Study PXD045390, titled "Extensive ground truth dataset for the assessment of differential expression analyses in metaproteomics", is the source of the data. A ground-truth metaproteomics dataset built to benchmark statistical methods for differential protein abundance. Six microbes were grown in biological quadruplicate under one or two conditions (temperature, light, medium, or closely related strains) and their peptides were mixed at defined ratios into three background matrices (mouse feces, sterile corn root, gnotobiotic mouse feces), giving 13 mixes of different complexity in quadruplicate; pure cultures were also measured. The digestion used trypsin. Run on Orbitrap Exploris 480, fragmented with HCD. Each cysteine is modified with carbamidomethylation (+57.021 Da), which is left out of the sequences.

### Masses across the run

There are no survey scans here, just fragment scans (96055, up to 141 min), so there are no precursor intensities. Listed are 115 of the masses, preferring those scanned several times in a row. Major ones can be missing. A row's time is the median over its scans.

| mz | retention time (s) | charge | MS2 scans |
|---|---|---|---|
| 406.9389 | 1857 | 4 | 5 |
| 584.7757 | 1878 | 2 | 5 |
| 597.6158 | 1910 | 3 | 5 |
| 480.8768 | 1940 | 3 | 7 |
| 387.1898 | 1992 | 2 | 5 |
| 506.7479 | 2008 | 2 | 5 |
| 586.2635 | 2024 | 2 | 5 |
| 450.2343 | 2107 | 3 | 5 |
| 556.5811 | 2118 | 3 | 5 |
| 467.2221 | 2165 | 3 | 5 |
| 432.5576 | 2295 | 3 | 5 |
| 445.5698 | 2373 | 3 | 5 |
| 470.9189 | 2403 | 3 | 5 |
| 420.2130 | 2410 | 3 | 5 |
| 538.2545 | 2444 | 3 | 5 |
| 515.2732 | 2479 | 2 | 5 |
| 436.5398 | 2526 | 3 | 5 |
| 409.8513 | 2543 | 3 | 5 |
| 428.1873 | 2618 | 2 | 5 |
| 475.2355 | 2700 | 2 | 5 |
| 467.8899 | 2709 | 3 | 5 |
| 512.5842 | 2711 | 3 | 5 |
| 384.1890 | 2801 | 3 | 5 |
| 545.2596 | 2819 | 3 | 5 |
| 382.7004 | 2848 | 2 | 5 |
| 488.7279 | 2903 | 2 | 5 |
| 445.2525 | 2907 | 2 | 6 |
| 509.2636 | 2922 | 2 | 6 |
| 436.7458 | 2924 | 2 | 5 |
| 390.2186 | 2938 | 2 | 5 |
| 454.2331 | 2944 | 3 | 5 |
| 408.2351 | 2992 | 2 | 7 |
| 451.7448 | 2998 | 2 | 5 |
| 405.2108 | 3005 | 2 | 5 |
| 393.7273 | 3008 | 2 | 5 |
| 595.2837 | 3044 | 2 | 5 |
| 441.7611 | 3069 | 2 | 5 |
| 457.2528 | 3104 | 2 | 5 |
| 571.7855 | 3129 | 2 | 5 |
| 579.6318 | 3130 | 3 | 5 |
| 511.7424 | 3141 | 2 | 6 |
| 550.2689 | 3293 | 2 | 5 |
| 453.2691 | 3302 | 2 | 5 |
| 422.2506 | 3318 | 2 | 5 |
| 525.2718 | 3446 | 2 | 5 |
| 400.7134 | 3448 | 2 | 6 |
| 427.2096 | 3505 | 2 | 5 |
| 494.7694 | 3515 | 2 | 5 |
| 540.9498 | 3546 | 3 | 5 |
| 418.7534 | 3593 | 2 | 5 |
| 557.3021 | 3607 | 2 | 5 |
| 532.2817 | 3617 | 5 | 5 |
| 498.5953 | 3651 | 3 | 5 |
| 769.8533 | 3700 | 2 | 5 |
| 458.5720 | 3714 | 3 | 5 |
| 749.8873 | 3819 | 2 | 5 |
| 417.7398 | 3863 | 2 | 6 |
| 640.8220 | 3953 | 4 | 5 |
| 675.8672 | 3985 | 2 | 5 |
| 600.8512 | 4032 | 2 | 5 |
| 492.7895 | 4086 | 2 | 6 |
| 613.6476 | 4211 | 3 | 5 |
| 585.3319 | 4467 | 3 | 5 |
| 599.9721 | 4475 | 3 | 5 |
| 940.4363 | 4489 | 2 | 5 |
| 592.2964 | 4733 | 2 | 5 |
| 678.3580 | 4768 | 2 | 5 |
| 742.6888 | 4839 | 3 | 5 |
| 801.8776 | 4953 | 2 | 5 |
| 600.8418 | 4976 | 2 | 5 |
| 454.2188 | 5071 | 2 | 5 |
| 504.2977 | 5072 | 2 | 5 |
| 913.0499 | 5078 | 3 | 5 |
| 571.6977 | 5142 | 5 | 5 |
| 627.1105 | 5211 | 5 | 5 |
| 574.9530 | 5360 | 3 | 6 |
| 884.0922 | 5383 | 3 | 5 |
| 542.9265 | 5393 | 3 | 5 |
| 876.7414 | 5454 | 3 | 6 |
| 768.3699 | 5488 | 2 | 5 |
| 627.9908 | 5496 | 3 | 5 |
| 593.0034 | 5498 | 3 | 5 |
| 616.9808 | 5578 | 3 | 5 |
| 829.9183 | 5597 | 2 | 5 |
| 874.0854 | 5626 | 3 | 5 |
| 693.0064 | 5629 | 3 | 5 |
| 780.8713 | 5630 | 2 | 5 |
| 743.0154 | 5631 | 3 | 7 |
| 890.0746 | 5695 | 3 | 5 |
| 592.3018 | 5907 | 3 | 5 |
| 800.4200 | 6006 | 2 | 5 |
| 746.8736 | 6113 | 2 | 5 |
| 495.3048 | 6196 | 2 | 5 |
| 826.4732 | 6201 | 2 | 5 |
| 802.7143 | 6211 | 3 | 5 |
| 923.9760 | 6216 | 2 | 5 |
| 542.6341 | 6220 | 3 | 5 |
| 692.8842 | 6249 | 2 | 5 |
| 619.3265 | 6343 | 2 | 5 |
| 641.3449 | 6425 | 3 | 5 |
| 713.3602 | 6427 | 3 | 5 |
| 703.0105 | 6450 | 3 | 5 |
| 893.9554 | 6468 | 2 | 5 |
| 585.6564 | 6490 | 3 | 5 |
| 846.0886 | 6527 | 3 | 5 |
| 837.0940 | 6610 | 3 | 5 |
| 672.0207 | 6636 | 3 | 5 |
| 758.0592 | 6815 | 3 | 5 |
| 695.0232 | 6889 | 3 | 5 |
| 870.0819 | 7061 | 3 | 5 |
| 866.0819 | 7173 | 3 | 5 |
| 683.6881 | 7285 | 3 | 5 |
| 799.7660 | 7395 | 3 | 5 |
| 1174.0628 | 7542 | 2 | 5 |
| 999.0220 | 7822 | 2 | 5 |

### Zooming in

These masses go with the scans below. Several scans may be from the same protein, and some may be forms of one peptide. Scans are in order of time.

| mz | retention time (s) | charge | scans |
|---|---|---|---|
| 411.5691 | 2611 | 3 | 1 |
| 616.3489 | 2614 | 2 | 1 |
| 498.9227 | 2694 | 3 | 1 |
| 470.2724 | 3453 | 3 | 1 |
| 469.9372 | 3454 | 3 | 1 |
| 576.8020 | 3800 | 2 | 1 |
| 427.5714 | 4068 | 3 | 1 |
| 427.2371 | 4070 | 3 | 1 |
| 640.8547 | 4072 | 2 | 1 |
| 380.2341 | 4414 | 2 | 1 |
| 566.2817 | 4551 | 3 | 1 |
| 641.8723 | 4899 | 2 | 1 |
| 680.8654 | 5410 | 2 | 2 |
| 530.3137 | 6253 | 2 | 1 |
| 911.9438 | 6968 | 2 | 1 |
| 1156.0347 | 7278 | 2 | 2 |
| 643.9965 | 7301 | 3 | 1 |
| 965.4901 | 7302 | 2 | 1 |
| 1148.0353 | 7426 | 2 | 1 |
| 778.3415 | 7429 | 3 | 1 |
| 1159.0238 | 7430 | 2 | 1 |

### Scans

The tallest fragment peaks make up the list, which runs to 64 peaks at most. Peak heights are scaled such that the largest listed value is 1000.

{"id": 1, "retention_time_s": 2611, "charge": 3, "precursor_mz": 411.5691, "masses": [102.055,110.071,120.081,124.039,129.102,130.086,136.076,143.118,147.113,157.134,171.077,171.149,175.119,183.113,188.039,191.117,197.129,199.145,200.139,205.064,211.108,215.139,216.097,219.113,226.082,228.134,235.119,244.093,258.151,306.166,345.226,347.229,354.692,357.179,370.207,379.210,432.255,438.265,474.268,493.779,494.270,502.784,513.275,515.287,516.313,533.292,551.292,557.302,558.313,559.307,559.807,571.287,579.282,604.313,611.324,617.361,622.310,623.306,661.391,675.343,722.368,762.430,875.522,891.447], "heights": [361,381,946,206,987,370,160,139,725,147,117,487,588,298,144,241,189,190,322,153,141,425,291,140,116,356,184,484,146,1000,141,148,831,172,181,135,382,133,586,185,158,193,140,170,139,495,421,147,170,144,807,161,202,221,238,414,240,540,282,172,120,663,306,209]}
Fragment matches: immonium E = 102.055; y1-H2O = 129.102; y1-NH3 = 130.086; y1 = 147.113; a2 = 200.139; b2-NH3 = 211.108; b2 = 228.134; y3 = 347.229; b3 = 357.179; b7-NH3++ = 370.207; y8++ = 438.265; y9-H2O++ = 493.779; y9-NH3++ = 494.270; y9++ = 502.784; y5-H2O = 515.287; y5 = 533.292; y10-NH3++ = 551.292; y10++ = 559.807; y6 = 661.391; y7 = 762.430; y8 = 875.522
Rank 1: INELTKGESLK isolated at M+1 (prob. 99%)
From: Pseudouridine-5'-phosphate glycosidase 2 (psuG2, Q1M4T3, Rhizobium johnstonii)

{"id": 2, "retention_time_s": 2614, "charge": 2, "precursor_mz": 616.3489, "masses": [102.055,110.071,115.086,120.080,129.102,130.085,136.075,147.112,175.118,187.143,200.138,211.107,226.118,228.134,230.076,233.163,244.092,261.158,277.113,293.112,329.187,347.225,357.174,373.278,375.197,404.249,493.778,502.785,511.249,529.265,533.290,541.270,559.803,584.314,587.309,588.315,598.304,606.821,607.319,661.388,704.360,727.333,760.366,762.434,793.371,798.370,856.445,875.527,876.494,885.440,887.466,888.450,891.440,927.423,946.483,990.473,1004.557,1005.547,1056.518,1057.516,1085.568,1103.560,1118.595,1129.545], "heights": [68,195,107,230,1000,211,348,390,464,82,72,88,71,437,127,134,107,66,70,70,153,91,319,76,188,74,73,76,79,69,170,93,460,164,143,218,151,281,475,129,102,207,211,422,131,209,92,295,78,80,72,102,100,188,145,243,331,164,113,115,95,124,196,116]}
Fragment matches: immonium E = 102.055; y1-H2O = 129.102; y1-NH3 = 130.085; y1 = 147.112; a2 = 200.138; b2-NH3 = 211.107; b2 = 228.134; a3 = 329.187; y3 = 347.225; b3 = 357.174; y9-H2O++ = 493.778; y9++ = 502.785; y5 = 533.290; y10++ = 559.803; y6 = 661.388; y7 = 762.434; y8 = 875.527; y9 = 1004.557; b10 = 1085.568; y10 = 1118.595
Rank 1: INELTKGESLK (prob. 99%)
From: Pseudouridine-5'-phosphate glycosidase 2 (psuG2, Q1M4T3, Rhizobium johnstonii)

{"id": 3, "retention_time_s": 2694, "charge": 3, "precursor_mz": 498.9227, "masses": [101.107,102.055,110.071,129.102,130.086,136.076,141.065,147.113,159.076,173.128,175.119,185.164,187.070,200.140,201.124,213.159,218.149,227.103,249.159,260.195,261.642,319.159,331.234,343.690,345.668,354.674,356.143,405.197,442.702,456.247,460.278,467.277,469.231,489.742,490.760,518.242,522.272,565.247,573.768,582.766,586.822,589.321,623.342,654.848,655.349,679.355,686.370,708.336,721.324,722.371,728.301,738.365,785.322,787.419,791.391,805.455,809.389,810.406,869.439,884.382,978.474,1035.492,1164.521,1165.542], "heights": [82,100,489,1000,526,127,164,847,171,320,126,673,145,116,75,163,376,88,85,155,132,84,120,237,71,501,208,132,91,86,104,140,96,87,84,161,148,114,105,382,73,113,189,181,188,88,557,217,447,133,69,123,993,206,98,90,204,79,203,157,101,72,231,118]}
Fragment matches: immonium K = 101.107; immonium E = 102.055; immonium H = 110.071; y1-H2O = 129.102; y1-NH3 = 130.086; y1 = 147.113; a2 = 159.076; b2 = 187.070; y2-H2O = 200.140; y2-NH3 = 201.124; y2 = 218.149; internal PE = 227.103; y3 = 331.234; y6++ = 343.690; b6-H2O++ = 345.668; b6++ = 354.674; internal PEE = 356.143; b7++ = 405.197; y4 = 460.278; internal PEEI = 469.231; b9++ = 518.242; b10-H2O++ = 573.768; b10++ = 582.766; y5 = 589.321; y11++ = 654.848; y11++ iso1 = 655.349; y6 = 686.370; b6 = 708.336; y7 = 787.419; b7-H2O = 791.391; b7 = 809.389; b9 = 1035.492; b10 = 1164.521
Rank 1: ADHRLDTPEEIAK (prob. 99%)
From: Pseudouridine-5'-phosphate glycosidase 2 (psuG2, Q1M4T3, Rhizobium johnstonii)

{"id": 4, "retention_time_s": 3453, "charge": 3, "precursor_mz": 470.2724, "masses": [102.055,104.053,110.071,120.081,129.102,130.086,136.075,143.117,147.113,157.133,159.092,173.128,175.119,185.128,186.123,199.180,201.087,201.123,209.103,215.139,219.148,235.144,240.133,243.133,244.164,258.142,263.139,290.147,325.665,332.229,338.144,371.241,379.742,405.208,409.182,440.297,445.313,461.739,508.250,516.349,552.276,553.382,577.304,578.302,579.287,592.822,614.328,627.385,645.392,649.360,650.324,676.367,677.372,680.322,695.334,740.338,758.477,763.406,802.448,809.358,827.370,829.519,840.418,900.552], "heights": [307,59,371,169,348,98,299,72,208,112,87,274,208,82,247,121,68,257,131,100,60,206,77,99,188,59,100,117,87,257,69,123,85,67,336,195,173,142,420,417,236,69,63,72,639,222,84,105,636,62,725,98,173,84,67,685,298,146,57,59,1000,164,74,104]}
Fragment matches: immonium E = 102.055; immonium H = 110.071; y1-H2O = 129.102; y1-NH3 = 130.086; y1 = 147.113; internal AL-CO = 157.133; internal AL = 185.128; internal GK = 186.123; internal AE = 201.087; b2 = 209.103; internal LE-CO = 215.139; internal LE = 243.133; b6++ = 290.147; b7++ = 325.665; y3 = 332.229; b3 = 338.144; y7++ = 379.742; b4 = 409.182; y4 = 445.313; b5 = 508.250; y5 = 516.349; b6 = 579.287; y6-H2O = 627.385; y6 = 645.392; b7 = 650.324; y7 = 758.477; b8 = 763.406; y8 = 829.519; y9 = 900.552
Rank 1: HAEAVAALEAIGKK isolated at M+1 (prob. 99%)
From: DUF2849 domain-containing protein (RL2289, Q1MGY6, Rhizobium johnstonii)

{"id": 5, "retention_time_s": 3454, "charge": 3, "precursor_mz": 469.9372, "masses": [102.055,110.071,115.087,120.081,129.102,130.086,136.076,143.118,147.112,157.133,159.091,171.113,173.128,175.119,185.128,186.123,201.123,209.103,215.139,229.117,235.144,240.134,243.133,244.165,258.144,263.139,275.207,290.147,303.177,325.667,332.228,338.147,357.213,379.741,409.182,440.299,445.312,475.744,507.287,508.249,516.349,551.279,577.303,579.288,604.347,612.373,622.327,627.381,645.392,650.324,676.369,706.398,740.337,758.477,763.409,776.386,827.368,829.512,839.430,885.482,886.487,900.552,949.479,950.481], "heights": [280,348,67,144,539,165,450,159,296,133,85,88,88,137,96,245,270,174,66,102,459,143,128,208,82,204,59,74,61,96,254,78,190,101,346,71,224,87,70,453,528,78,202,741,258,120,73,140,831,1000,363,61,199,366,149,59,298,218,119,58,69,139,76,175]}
Fragment matches: immonium E = 102.055; immonium H = 110.071; y1-H2O = 129.102; y1-NH3 = 130.086; internal AV-CO = 143.118; y1 = 147.112; internal AL-CO = 157.133; internal AV = 171.113; internal AL = 185.128; internal GK = 186.123; b2 = 209.103; internal LE-CO = 215.139; internal LE = 243.133; y2 = 275.207; b6++ = 290.147; b7++ = 325.667; y3 = 332.228; b3 = 338.147; y7++ = 379.741; b4 = 409.182; y4 = 445.312; b5 = 508.249; y5 = 516.349; b6 = 579.288; a7 = 622.327; y6-H2O = 627.381; y6 = 645.392; b7 = 650.324; y7 = 758.477; b8 = 763.409; y8 = 829.512; y9 = 900.552
Rank 1: HAEAVAALEAIGKK (prob. 99%)
From: DUF2849 domain-containing protein (RL2289, Q1MGY6, Rhizobium johnstonii)

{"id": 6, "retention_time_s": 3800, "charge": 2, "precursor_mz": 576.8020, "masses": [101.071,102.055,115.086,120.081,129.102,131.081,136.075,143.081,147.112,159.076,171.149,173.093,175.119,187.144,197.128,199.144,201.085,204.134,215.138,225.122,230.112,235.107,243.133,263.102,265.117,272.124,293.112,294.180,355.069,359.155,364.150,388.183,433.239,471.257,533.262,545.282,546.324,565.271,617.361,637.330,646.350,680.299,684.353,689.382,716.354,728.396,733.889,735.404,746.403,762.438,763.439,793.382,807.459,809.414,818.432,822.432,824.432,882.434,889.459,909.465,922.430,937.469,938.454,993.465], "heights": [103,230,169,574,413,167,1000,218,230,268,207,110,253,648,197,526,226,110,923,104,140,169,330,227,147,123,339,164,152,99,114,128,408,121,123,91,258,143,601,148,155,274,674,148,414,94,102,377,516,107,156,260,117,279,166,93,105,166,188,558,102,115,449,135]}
Fragment matches: immonium Q = 101.071; a1 = 102.055; y1-H2O = 129.102; immonium Y = 136.075; y1 = 147.112; a2 = 215.138; b2-H2O = 225.122; b2 = 243.133; internal YEA = 364.150; b3-H2O = 388.183; y4 = 433.239; y5 = 546.324; y6 = 617.361; y7-H2O = 728.396; y7 = 746.403; y8 = 909.465
Rank 1: ELYEAISQAK isolated at M+1 (prob. 90%); alternatively TLEYLETQR (prob. 5%)
From: Spore protein YkvP/CgeB glycosyl transferase-like domain-containing protein (Q7WYR5, Rhizobium johnstonii)
Probably co-isolated: SAAEIDGFADR [z=2] - b2 = 159.076; y1 = 175.119; b3 = 230.112; b4 = 359.155; y5 = 565.271; y6 = 680.299; y7 = 793.382; y8 = 922.430; y9 = 993.465

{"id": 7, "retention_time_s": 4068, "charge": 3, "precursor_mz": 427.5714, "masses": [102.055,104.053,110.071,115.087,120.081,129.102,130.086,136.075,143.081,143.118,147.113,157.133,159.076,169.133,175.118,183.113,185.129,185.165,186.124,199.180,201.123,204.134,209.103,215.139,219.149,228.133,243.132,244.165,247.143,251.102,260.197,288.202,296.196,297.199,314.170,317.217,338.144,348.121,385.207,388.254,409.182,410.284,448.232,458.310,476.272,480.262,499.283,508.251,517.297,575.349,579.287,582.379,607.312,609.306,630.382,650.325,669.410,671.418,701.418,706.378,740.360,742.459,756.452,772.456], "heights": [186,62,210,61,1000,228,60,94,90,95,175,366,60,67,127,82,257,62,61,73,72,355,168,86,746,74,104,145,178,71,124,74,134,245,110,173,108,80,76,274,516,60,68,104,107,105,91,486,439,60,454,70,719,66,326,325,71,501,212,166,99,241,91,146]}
Fragment matches: immonium E = 102.055; immonium H = 110.071; y1-H2O = 129.102; y1-NH3 = 130.086; y1 = 147.113; y2-H2O = 186.124; y2 = 204.134; b2 = 209.103; internal ALE = 314.170; y3 = 317.217; b3 = 338.144; internal AALE = 385.207; y4 = 388.254; b4 = 409.182; y5-H2O = 499.283; b5 = 508.251; y5 = 517.297; b6 = 579.287; y6 = 630.382; b7 = 650.325; y7 = 701.418; y8 = 772.456
Rank 1: HAEAVAALEAIGK isolated at M+1 (prob. 99%)
From: DUF2849 domain-containing protein (RL2289, Q1MGY6, Rhizobium johnstonii)

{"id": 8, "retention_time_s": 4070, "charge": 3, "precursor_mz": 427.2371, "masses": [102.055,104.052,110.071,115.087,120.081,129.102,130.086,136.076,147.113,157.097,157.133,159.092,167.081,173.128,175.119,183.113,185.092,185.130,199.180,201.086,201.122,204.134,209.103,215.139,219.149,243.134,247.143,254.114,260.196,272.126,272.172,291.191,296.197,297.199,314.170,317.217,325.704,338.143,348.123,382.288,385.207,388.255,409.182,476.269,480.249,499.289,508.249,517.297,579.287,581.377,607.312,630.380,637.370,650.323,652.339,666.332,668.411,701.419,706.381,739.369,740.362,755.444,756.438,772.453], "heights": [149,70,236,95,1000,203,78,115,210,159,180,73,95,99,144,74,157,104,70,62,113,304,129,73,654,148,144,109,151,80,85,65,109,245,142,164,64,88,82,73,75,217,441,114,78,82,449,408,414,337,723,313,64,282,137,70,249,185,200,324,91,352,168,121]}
Compared with scan 5, the neutral mass is about 128.10 Da lighter. Recurring here: scan 5's b2, b3, b4, b5, b6, b7 and y1. Moved by the same mass: that scan's y3 to 204.134 (y2 here), y4 to 317.217 (y3 here), y5 to 388.255 (y4 here), y6 to 517.297 (y5 here), y7 to 630.380 (y6 here).
Fragment matches: immonium E = 102.055; immonium H = 110.071; y1-H2O = 129.102; y1-NH3 = 130.086; y1 = 147.113; y2 = 204.134; b2 = 209.103; internal ALE = 314.170; y3 = 317.217; b3 = 338.143; internal AALE = 385.207; y4 = 388.255; b4 = 409.182; y5-H2O = 499.289; b5 = 508.249; y5 = 517.297; b6 = 579.287; y6 = 630.380; b7 = 650.323; y7 = 701.419; y8 = 772.453
Rank 1: HAEAVAALEAIGK (prob. 99%)
From: DUF2849 domain-containing protein (RL2289, Q1MGY6, Rhizobium johnstonii)

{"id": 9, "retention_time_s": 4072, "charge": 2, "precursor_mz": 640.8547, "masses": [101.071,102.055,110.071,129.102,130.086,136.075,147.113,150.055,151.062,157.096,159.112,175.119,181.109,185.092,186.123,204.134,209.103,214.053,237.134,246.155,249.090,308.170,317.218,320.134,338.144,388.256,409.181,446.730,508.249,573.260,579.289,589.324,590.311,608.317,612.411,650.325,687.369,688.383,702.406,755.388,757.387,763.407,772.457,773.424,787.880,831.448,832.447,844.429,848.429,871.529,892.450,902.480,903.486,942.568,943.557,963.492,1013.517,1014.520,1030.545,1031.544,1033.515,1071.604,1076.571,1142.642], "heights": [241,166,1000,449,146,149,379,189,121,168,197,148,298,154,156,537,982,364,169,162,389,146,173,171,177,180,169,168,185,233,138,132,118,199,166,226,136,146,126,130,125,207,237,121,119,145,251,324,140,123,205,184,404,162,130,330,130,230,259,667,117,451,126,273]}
Fragment matches: immonium E = 102.055; immonium H = 110.071; y1-H2O = 129.102; y1-NH3 = 130.086; y1 = 147.113; a2 = 181.109; y2-H2O = 186.123; y2 = 204.134; b2 = 209.103; y3 = 317.218; b3-H2O = 320.134; b3 = 338.144; y4 = 388.256; b4 = 409.181; b9++ = 446.730; b5 = 508.249; b6 = 579.289; b7 = 650.325; b8 = 763.407; y8 = 772.457; y9 = 871.529; b9 = 892.450; y10 = 942.568; b10 = 963.492; y11 = 1071.604; b11 = 1076.571; y12 = 1142.642
Rank 1: HAEAVAALEAIGK isolated at M+1 (prob. 99%)
From: DUF2849 domain-containing protein (RL2289, Q1MGY6, Rhizobium johnstonii)

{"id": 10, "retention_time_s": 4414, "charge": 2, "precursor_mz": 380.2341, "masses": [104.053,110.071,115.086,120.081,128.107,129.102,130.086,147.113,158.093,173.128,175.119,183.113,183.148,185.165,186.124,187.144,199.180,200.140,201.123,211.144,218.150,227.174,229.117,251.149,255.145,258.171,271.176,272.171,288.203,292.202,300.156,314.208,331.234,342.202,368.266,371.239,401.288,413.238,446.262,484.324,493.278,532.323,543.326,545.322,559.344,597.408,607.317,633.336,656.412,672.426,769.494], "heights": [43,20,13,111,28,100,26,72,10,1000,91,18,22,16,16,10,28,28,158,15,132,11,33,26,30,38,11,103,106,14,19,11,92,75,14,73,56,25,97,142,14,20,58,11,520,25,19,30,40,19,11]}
Fragment matches: y1-H2O = 129.102; y1-NH3 = 130.086; y1 = 147.113; a2 = 173.128; b2-H2O = 183.113; internal IL-CO = 199.180; y2-H2O = 200.140; b2 = 201.123; y2 = 218.150; internal IL = 227.174; internal LD = 229.117; internal DIA = 300.156; b3 = 314.208; y3 = 331.234; internal ILD = 342.202; internal LDIA = 413.238; y4 = 446.262; y5 = 559.344; y6 = 672.426
Rank 1: SILDIAK (prob. 95%)
From: Pseudouridine-5'-phosphate glycosidase 2 (psuG2, Q1M4T3, Rhizobium johnstonii)
Probably co-isolated: FGKPIILVPR [z=3] - y1 = 175.119; y2 = 272.171; y3 = 371.239; y4 = 484.324; b5 = 543.326; y5 = 597.408; b6 = 656.412; b7 = 769.494

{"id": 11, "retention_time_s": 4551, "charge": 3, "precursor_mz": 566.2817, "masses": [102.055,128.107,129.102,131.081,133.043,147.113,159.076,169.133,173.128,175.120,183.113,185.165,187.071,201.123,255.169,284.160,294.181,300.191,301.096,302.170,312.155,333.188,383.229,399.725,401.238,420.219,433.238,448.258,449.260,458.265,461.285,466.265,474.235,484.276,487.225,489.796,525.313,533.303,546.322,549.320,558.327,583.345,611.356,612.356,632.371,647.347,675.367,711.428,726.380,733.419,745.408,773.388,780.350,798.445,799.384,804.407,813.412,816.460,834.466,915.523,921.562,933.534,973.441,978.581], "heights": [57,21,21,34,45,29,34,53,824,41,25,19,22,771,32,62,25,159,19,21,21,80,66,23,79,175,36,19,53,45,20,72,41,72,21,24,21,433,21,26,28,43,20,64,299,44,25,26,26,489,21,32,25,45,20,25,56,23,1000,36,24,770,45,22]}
Fragment matches: immonium E = 102.055; a2 = 129.102; y1 = 147.113; y4 = 433.238; y5 = 546.322; y6 = 675.367; b7 = 780.350; y14++ = 799.384; y7 = 804.407
Rank 1: VGLEHDELEELAQSK (prob. 90%)
From: Pseudouridine-5'-phosphate glycosidase 2 (psuG2, Q1M4T3, Rhizobium johnstonii)
Probably co-isolated: IM(ox)NVIGEPVDEAGPLVTAHKR [z=4] - y1 = 175.120; b4 = 474.235; y5 = 612.356; y6 = 711.428; b7 = 773.388; y8 = 921.562; y9 = 978.581

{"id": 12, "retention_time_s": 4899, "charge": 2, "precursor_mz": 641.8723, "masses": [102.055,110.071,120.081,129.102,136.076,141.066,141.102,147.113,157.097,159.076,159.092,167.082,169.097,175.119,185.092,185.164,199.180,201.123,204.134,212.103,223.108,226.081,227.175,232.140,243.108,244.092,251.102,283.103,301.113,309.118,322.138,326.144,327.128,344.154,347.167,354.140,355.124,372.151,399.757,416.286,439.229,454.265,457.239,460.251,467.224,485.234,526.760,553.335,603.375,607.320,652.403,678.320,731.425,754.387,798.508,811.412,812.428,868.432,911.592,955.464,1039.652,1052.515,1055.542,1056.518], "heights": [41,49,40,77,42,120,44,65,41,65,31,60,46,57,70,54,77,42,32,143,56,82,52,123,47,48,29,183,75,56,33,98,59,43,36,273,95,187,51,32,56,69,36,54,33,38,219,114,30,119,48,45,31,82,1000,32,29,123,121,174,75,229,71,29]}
Fragment matches: a1 = 102.055; y1-H2O = 129.102; internal PA-CO = 141.102; y1 = 147.113; internal PA = 169.097; b2-H2O = 226.081; internal NGA = 243.108; b2 = 244.092; b3-H2O = 283.103; b3 = 301.113; a4 = 344.154; b4-H2O = 354.140; b4-NH3 = 355.124; b4 = 372.151; y8++ = 399.757; y4 = 416.286; internal PATIA = 454.265; a5 = 457.239; b5-H2O = 467.224; b5 = 485.234; internal PATIAV = 553.335; y8 = 798.508; y9 = 911.592; y11 = 1039.652
Rank 1: ENGAIPATIAVVK (prob. 99%)
From: Pseudouridine-5'-phosphate glycosidase 2 (psuG2, Q1M4T3, Rhizobium johnstonii)

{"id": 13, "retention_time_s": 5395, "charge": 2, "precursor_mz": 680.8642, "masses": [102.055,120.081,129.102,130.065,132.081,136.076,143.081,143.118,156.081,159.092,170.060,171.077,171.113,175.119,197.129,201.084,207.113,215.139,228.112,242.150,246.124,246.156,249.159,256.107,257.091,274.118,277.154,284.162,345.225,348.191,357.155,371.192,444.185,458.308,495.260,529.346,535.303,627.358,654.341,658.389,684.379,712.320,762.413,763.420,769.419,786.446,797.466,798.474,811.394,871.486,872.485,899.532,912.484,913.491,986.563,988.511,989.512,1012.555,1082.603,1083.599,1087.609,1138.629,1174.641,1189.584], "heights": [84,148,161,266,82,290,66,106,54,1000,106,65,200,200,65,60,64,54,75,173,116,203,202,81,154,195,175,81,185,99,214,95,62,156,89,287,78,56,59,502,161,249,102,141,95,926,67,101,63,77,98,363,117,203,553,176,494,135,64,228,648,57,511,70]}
Fragment matches: immonium E = 102.055; internal VA-CO = 143.118; immonium W = 159.092; internal VA = 171.113; y1 = 175.119; internal LQ = 242.150; a2 = 246.124; y2 = 246.156; b2-H2O = 256.107; b2 = 274.118; y3 = 345.225; b3-H2O = 357.155; internal LQE = 371.192; b4-H2O = 444.185; y4 = 458.308; y5 = 529.346; y10-H2O++ = 535.303; y6 = 658.389; y7-NH3 = 769.419; y7 = 786.446; y8 = 899.532; y9 = 986.563; y10 = 1087.609; y11 = 1174.641
Rank 1: WSTSLQEALVAR (prob. 99%)
From: DUF2849 domain-containing protein (RL2289, Q1MGY6, Rhizobium johnstonii)
Probably co-isolated: YLAVDLGPQNIR [z=2] - b2 = 277.154; b3 = 348.191; y5 = 627.358; y6 = 684.379; y7 = 797.466; y8 = 912.484

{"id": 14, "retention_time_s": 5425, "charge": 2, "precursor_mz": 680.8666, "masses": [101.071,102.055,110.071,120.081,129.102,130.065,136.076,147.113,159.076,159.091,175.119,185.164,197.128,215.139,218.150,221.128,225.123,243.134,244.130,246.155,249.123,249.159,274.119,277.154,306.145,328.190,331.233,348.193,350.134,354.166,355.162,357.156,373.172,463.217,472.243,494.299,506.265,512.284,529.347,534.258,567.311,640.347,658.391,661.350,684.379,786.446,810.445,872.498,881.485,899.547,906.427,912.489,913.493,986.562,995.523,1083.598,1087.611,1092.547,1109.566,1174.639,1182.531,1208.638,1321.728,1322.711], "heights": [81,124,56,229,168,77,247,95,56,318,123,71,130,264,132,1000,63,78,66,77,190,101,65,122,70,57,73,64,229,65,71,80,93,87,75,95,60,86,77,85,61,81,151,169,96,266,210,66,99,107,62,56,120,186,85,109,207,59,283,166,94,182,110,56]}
Same precursor as scan 13 and at about the same time. Shared peaks include scan 13's y1, y2, y5, y6, y7, y9, y10 and y11.
Fragment matches: immonium Q = 101.071; immonium E = 102.055; immonium W = 159.091; y1 = 175.119; y2 = 246.155; b2 = 274.119; b3-H2O = 357.156; y5 = 529.347; y6 = 658.391; y7 = 786.446; y9 = 986.562; y10 = 1087.611; y11 = 1174.639
Rank 1: WSTSLQEALVAR (prob. 99%)
From: DUF2849 domain-containing protein (RL2289, Q1MGY6, Rhizobium johnstonii)
Probably co-isolated: TFGTVDVLVNNAGIQHVEK [z=3] - y1 = 147.113; b2 = 249.123; b3 = 306.145; b5 = 506.265; y4 = 512.284; y7 = 810.445; y8 = 881.485; y9 = 995.523; y10 = 1109.566; y11 = 1208.638; y12 = 1321.728

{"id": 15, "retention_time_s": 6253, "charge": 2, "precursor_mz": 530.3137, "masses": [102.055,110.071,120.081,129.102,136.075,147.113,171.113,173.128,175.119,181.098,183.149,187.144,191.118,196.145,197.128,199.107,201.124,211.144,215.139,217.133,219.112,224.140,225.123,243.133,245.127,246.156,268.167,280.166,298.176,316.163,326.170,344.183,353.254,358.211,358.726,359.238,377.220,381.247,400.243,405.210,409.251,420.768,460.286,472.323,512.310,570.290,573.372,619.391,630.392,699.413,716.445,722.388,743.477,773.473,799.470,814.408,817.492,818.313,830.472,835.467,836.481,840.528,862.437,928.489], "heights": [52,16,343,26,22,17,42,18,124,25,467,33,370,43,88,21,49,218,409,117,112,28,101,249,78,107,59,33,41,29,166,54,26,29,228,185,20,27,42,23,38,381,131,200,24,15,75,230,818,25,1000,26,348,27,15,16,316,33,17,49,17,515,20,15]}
Fragment matches: a1 = 102.055; immonium F = 120.081; internal TP-CO = 171.113; y1 = 175.119; internal TP-H2O = 181.098; internal TP = 199.107; a2 = 215.139; internal PF-CO = 217.133; b2-H2O = 225.123; b2 = 243.133; internal PF = 245.127; y2 = 246.156; b3-H2O = 326.170; b3 = 344.183; internal PFL = 358.211; y6++ = 358.726; y3 = 359.238; y7-H2O++ = 400.243; y7++ = 409.251; y4 = 472.323; b5-H2O = 570.290; y5 = 619.391; y6-NH3 = 699.413; y6 = 716.445; y7 = 817.492
Rank 1: ELTPFLLAR (prob. 99%)
From: Pseudouridine-5'-phosphate glycosidase 2 (psuG2, Q1M4T3, Rhizobium johnstonii)
Probably co-isolated: AFPLGLTLAR [z=2] - b2 = 219.112; b3 = 316.163; y4 = 460.286; y5 = 573.372; y6 = 630.392; y7 = 743.477; y8 = 840.528

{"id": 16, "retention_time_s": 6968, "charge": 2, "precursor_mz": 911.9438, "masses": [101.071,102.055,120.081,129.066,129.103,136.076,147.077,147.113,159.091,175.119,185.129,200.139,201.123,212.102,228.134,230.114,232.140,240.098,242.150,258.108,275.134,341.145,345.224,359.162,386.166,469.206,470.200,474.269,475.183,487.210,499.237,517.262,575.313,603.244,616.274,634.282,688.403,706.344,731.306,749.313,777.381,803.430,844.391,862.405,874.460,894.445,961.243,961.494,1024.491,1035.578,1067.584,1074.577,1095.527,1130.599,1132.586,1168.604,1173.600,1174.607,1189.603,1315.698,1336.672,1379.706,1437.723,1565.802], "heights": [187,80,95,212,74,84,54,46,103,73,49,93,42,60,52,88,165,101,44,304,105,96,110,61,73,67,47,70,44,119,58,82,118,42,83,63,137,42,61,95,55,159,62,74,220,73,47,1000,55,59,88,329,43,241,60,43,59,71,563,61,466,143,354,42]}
Fragment matches: a2 = 101.071; immonium E = 102.055; immonium F = 120.081; b2 = 129.066; y1 = 175.119; internal IS = 201.123; a3 = 230.114; y2 = 232.140; b3-H2O = 240.098; b3 = 258.108; y3 = 345.224; b4 = 386.166; b5-H2O = 469.206; y4 = 474.269; b5 = 487.210; y5 = 575.313; b6-H2O = 616.274; b6 = 634.282; y6 = 688.403; b7-H2O = 731.306; b7 = 749.313; y7 = 803.430; b8-H2O = 844.391; y8 = 874.460; y9 = 961.494; y10 = 1074.577; y11 = 1189.603; y12 = 1336.672; y13 = 1437.723
Rank 1: GAEQTFDISADLTELGR (prob. 99%)
From: Pseudouridine-5'-phosphate glycosidase 2 (psuG2, Q1M4T3, Rhizobium johnstonii)

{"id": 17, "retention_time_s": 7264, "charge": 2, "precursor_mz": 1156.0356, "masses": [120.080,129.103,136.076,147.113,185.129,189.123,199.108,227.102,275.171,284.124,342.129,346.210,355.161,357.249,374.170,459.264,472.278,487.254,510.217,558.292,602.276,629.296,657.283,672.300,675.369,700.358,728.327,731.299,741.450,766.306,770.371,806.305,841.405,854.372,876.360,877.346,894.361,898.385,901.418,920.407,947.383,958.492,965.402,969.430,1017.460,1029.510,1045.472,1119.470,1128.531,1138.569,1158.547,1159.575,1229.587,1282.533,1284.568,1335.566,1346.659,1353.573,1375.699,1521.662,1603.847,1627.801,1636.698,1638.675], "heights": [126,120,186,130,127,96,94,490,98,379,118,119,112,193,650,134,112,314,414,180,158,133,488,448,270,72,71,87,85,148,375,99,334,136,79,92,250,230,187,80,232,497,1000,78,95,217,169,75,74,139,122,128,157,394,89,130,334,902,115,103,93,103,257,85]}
Fragment matches: immonium F = 120.080; immonium Y = 136.076; y2 = 189.123; internal PAD = 284.124; internal DPE = 342.129; internal APAD = 355.161; internal PEF = 374.170; internal PEFI = 487.254; internal PADPE = 510.217; internal PEFIA = 558.292; internal PADPEF = 657.283; y6 = 675.369; b7 = 731.299; b8-H2O = 876.360; b8-NH3 = 877.346; b8 = 894.361; b9-H2O = 947.383; y9 = 958.492; b9 = 965.402; y10 = 1029.510; b11 = 1119.470; b12 = 1282.533; b13-H2O = 1335.566; y13 = 1346.659; b13 = 1353.573; b15 = 1521.662; b16 = 1636.698
Rank 1: AQGPTM(ox)EYAPGYAPADPEFIAV (prob. 90%)
From: DUF2849 domain-containing protein (RL2289, Q1MGY6, Rhizobium johnstonii)

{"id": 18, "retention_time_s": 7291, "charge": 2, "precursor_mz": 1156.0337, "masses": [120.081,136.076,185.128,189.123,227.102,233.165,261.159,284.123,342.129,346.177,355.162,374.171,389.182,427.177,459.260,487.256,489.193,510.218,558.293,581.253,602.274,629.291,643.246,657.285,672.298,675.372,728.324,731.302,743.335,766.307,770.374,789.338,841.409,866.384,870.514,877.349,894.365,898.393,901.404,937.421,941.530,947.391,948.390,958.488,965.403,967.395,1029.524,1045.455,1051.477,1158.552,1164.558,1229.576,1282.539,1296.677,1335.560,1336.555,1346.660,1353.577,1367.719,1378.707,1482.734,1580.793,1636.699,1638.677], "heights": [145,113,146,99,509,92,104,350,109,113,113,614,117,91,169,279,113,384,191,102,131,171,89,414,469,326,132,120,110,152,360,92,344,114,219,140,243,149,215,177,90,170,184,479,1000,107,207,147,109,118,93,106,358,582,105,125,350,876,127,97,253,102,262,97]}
The same precursor as scan 17 and at about the same time. Shared peaks include that scan's b12, b13, b16, y2, y6, y9, y10 and y13.
Fragment matches: immonium F = 120.081; immonium Y = 136.076; y2 = 189.123; internal PAD = 284.123; internal DPE = 342.129; internal APAD = 355.162; internal PEF = 374.171; internal YAPG = 389.182; internal PEFI = 487.256; internal PADPE = 510.218; internal PEFIA = 558.293; internal PADPEF = 657.285; y6 = 675.372; b7 = 731.302; b8 = 894.365; b9-CH4SO = 901.404; b9-H2O = 947.391; b9-H2O iso1 = 948.390; y9 = 958.488; b9 = 965.403; y10 = 1029.524; b12 = 1282.539; b13-H2O = 1335.560; b13-NH3 = 1336.555; y13 = 1346.660; b13 = 1353.577; b16 = 1636.699
Rank 1: AQGPTM(ox)EYAPGYAPADPEFIAV (prob. 90%)
From: DUF2849 domain-containing protein (RL2289, Q1MGY6, Rhizobium johnstonii)

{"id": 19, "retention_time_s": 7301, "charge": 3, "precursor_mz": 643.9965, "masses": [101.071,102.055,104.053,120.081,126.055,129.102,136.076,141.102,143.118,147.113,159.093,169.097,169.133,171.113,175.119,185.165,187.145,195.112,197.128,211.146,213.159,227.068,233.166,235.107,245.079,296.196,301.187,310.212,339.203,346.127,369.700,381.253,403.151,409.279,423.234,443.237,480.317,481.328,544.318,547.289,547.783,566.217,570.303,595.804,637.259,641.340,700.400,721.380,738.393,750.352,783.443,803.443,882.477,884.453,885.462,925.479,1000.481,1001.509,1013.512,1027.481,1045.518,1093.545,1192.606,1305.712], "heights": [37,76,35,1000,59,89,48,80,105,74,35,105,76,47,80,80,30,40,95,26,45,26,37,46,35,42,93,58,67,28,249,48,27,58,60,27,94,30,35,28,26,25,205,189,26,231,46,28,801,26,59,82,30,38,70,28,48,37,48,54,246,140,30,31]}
Fragment matches: immonium E = 102.055; immonium F = 120.081; immonium Y = 136.076; internal PA-CO = 141.102; internal PA = 169.097; a2 = 169.133; y1 = 175.119; internal VI-CO = 185.165; b2 = 197.128; internal VI = 213.159; internal AY = 235.107; b3 = 296.196; internal PVI = 310.212; y6++ = 369.700; b4 = 409.279; y3 = 423.234; y7++ = 443.237; b5 = 480.317; y4 = 570.303; y5 = 641.340; b7 = 700.400; y6 = 738.393; b8-H2O = 783.443; y7 = 885.462; y8 = 1000.481; b10 = 1045.518
Rank 1: VPVIAYGTEDFPAFFTR (prob. 99%)
From: Pseudouridine-5'-phosphate glycosidase 2 (psuG2, Q1M4T3, Rhizobium johnstonii)

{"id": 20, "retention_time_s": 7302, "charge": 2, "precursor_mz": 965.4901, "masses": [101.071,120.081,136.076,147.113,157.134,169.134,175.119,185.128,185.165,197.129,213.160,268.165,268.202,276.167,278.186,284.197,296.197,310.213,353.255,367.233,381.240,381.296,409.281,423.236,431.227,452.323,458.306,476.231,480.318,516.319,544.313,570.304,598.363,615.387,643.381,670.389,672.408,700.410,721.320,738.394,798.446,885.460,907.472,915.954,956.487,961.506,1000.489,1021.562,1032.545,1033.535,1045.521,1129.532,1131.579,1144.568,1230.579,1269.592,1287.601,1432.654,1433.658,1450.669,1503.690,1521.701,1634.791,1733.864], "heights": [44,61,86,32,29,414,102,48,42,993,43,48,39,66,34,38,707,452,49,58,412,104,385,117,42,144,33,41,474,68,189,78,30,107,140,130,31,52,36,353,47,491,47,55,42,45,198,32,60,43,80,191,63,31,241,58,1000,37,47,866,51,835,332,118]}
Same neutral mass as scan 19, at another charge and at about the same time. The peaks in common include that scan's b5, b10, y1, y3, y4, y6, y7 and y8.
Fragment matches: immonium F = 120.081; immonium Y = 136.076; internal IA-CO = 157.134; a2 = 169.134; y1 = 175.119; internal IA = 185.128; internal VI-CO = 185.165; b2 = 197.129; internal VI = 213.160; a3 = 268.202; y2 = 276.167; b3-H2O = 278.186; internal VIA = 284.197; b3 = 296.197; internal PVI = 310.213; b4 = 409.281; y3 = 423.236; a5 = 452.323; b5 = 480.318; internal PVIAY = 544.313; y4 = 570.304; a6 = 615.387; b6 = 643.381; y6 = 738.394; y7 = 885.460; y16++ = 915.954; prec-H2O++ = 956.487; y8 = 1000.489; b10 = 1045.521; y9 = 1129.532; y10 = 1230.579; y11-H2O = 1269.592; y11 = 1287.601; y12-H2O = 1432.654; y12-H2O iso1 = 1433.658; y12 = 1450.669; y13-H2O = 1503.690; y13 = 1521.701; y14 = 1634.791; y15 = 1733.864
Rank 1: VPVIAYGTEDFPAFFTR (prob. 99%)
From: Pseudouridine-5'-phosphate glycosidase 2 (psuG2, Q1M4T3, Rhizobium johnstonii)

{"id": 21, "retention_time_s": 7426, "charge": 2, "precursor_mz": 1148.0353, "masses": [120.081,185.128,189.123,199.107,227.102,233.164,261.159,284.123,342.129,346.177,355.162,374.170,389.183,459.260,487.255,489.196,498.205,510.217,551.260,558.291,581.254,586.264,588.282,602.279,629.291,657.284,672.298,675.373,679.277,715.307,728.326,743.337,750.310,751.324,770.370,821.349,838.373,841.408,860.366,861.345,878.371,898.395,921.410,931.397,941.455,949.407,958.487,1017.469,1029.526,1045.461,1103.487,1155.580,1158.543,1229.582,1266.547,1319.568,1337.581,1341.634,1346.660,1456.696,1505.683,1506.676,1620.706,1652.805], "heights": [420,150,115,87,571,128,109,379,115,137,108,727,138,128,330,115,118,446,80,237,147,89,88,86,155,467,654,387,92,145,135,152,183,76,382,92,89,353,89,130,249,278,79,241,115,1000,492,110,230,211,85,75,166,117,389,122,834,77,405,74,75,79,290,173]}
Relative to scan 18, this peptide measures about 16.00 Da lighter. Shared peaks include that scan's y2, y6, y9, y10 and y13. Moved by the same mass: scan 18's b7 to 715.307, b8 to 878.371, b9 to 949.407, b12 to 1266.547, b13 to 1337.581.
Fragment matches: immonium F = 120.081; y2 = 189.123; internal PAD = 284.123; internal DPE = 342.129; internal APAD = 355.162; internal PEF = 374.170; internal YAPG = 389.183; internal PEFI = 487.255; internal DPEF = 489.196; internal PADPE = 510.217; internal PEFIA = 558.291; b6 = 586.264; internal PADPEF = 657.284; y6 = 675.373; b7 = 715.307; b8-H2O = 860.366; b8-NH3 = 861.345; b8 = 878.371; a9 = 921.410; b9-H2O = 931.397; b9 = 949.407; y9 = 958.487; y10 = 1029.526; b11 = 1103.487; b12 = 1266.547; b13-H2O = 1319.568; b13 = 1337.581; y13 = 1346.660; b15 = 1505.683; b15 iso1 = 1506.676; b16 = 1620.706
Rank 1: AQGPTMEYAPGYAPADPEFIAV (prob. 90%)
From: DUF2849 domain-containing protein (RL2289, Q1MGY6, Rhizobium johnstonii)

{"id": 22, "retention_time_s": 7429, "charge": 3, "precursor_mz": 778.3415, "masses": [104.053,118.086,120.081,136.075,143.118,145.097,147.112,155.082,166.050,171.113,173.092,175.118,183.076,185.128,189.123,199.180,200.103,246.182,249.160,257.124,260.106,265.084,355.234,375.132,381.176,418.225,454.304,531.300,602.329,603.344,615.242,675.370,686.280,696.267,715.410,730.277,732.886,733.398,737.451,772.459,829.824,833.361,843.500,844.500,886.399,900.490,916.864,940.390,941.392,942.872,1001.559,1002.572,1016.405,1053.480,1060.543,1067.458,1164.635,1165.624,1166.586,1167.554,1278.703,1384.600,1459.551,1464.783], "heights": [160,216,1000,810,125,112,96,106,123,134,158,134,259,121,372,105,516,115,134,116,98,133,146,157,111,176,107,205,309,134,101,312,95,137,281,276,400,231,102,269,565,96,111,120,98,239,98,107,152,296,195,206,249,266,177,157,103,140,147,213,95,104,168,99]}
Fragment matches: immonium M = 104.053; y1 = 118.086; immonium F = 120.081; immonium Y = 136.075; y2-H2O = 171.113; b2-NH3 = 183.076; y2 = 189.123; b2 = 200.103; b3 = 257.124; y6 = 675.370; y13 = 1384.600
Rank 1: AQGPTMEYAPGYAPADPEFIAV + a calcium ion in place of two protons (+37.947 Da) (site open) (prob. 40%); alternatively other (prob. 60%)
From: DUF2849 domain-containing protein (RL2289, Q1MGY6, Rhizobium johnstonii), if the peptide is right

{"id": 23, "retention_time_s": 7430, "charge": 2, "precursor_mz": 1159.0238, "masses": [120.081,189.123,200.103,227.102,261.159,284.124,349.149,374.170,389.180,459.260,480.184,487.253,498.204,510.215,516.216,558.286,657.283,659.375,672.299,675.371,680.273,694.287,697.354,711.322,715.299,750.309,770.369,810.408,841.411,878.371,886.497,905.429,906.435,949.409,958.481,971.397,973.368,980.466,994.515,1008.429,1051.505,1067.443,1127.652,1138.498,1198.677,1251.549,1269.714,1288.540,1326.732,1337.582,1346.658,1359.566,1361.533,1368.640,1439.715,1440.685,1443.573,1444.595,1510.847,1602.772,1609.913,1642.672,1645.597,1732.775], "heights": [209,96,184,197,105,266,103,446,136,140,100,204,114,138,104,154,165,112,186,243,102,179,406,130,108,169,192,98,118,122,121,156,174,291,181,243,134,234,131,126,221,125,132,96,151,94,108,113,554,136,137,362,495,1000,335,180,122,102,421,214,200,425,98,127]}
Fragment matches: immonium F = 120.081; y2 = 189.123; b2 = 200.103; internal PEF = 374.170; internal YAPG = 389.180; internal PEFI = 487.253; y6 = 675.371; b8 = 878.371; b9 = 949.409; y9 = 980.466; y10 = 1051.505; b13 = 1337.582; y13 = 1368.640; b16 = 1642.672
Rank 1: AQGPTMEYAPGYAPADPEFIAV with a sodium ion in place of a proton (+21.982 Da); the site is not settled (prob. 40%); alternatively other (prob. 60%)
From: DUF2849 domain-containing protein (RL2289, Q1MGY6, Rhizobium johnstonii), if the peptide is right

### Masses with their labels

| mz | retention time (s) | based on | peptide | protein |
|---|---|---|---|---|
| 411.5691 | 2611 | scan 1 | INELTKGESLK isolated at M+1 | psuG2 |
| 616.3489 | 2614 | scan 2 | INELTKGESLK | psuG2 |
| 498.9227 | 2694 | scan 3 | ADHRLDTPEEIAK | psuG2 |
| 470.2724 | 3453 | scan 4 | HAEAVAALEAIGKK isolated at M+1 | DUF2849 domain-containing protein (Q1MGY6) |
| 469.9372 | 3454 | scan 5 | HAEAVAALEAIGKK | DUF2849 domain-containing protein (Q1MGY6) |
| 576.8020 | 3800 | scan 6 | ELYEAISQAK isolated at M+1 | Spore protein YkvP/CgeB glycosyl transferase-like domain-containing protein (Q7WYR5) |
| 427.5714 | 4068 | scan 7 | HAEAVAALEAIGK isolated at M+1 | DUF2849 domain-containing protein (Q1MGY6) |
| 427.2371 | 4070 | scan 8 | HAEAVAALEAIGK | DUF2849 domain-containing protein (Q1MGY6) |
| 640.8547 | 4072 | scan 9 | HAEAVAALEAIGK isolated at M+1 | DUF2849 domain-containing protein (Q1MGY6) |
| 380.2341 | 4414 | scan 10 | SILDIAK | psuG2 |
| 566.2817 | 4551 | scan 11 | VGLEHDELEELAQSK | psuG2 |
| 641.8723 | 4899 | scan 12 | ENGAIPATIAVVK | psuG2 |
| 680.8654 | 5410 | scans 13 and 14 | WSTSLQEALVAR | DUF2849 domain-containing protein (Q1MGY6) |
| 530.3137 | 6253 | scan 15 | ELTPFLLAR | psuG2 |
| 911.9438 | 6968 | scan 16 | GAEQTFDISADLTELGR | psuG2 |
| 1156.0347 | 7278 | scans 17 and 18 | AQGPTM(ox)EYAPGYAPADPEFIAV | DUF2849 domain-containing protein (Q1MGY6) |
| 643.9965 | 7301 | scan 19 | VPVIAYGTEDFPAFFTR | psuG2 |
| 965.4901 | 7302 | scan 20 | VPVIAYGTEDFPAFFTR | psuG2 |
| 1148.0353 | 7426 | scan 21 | AQGPTMEYAPGYAPADPEFIAV | DUF2849 domain-containing protein (Q1MGY6) |
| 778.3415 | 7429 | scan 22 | AQGPTMEYAPGYAPADPEFIAV with a calcium ion in place of two protons (+37.947 Da) (unlocalised) (only a guess) | DUF2849 domain-containing protein (Q1MGY6), if the peptide is right |
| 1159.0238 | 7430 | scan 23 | AQGPTMEYAPGYAPADPEFIAV with a sodium ion in place of a proton (+21.982 Da); the site is not settled (only a guess) | DUF2849 domain-containing protein (Q1MGY6), if the peptide is right |

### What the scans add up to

- Scans 1, 2, 3, 10, 11, 12, 15, 16, 19 and 20: 8 peptides of Pseudouridine-5'-phosphate glycosidase 2 (psuG2, Q1M4T3, Rhizobium johnstonii). These scans cover residues 52-64, 69-83, 133-149, 161-167, 177-193, 199-211 and 262-281 of its 309 residues.
- Scans 4, 5, 7, 8, 9, 13, 14, 17, 18 and 21: 4 peptides of DUF2849 domain-containing protein (RL2289, Q1MGY6, Rhizobium johnstonii). These scans cover residues 25-50 and 83-104 of its 104 residues. Scans 22 and 23 may belong here too.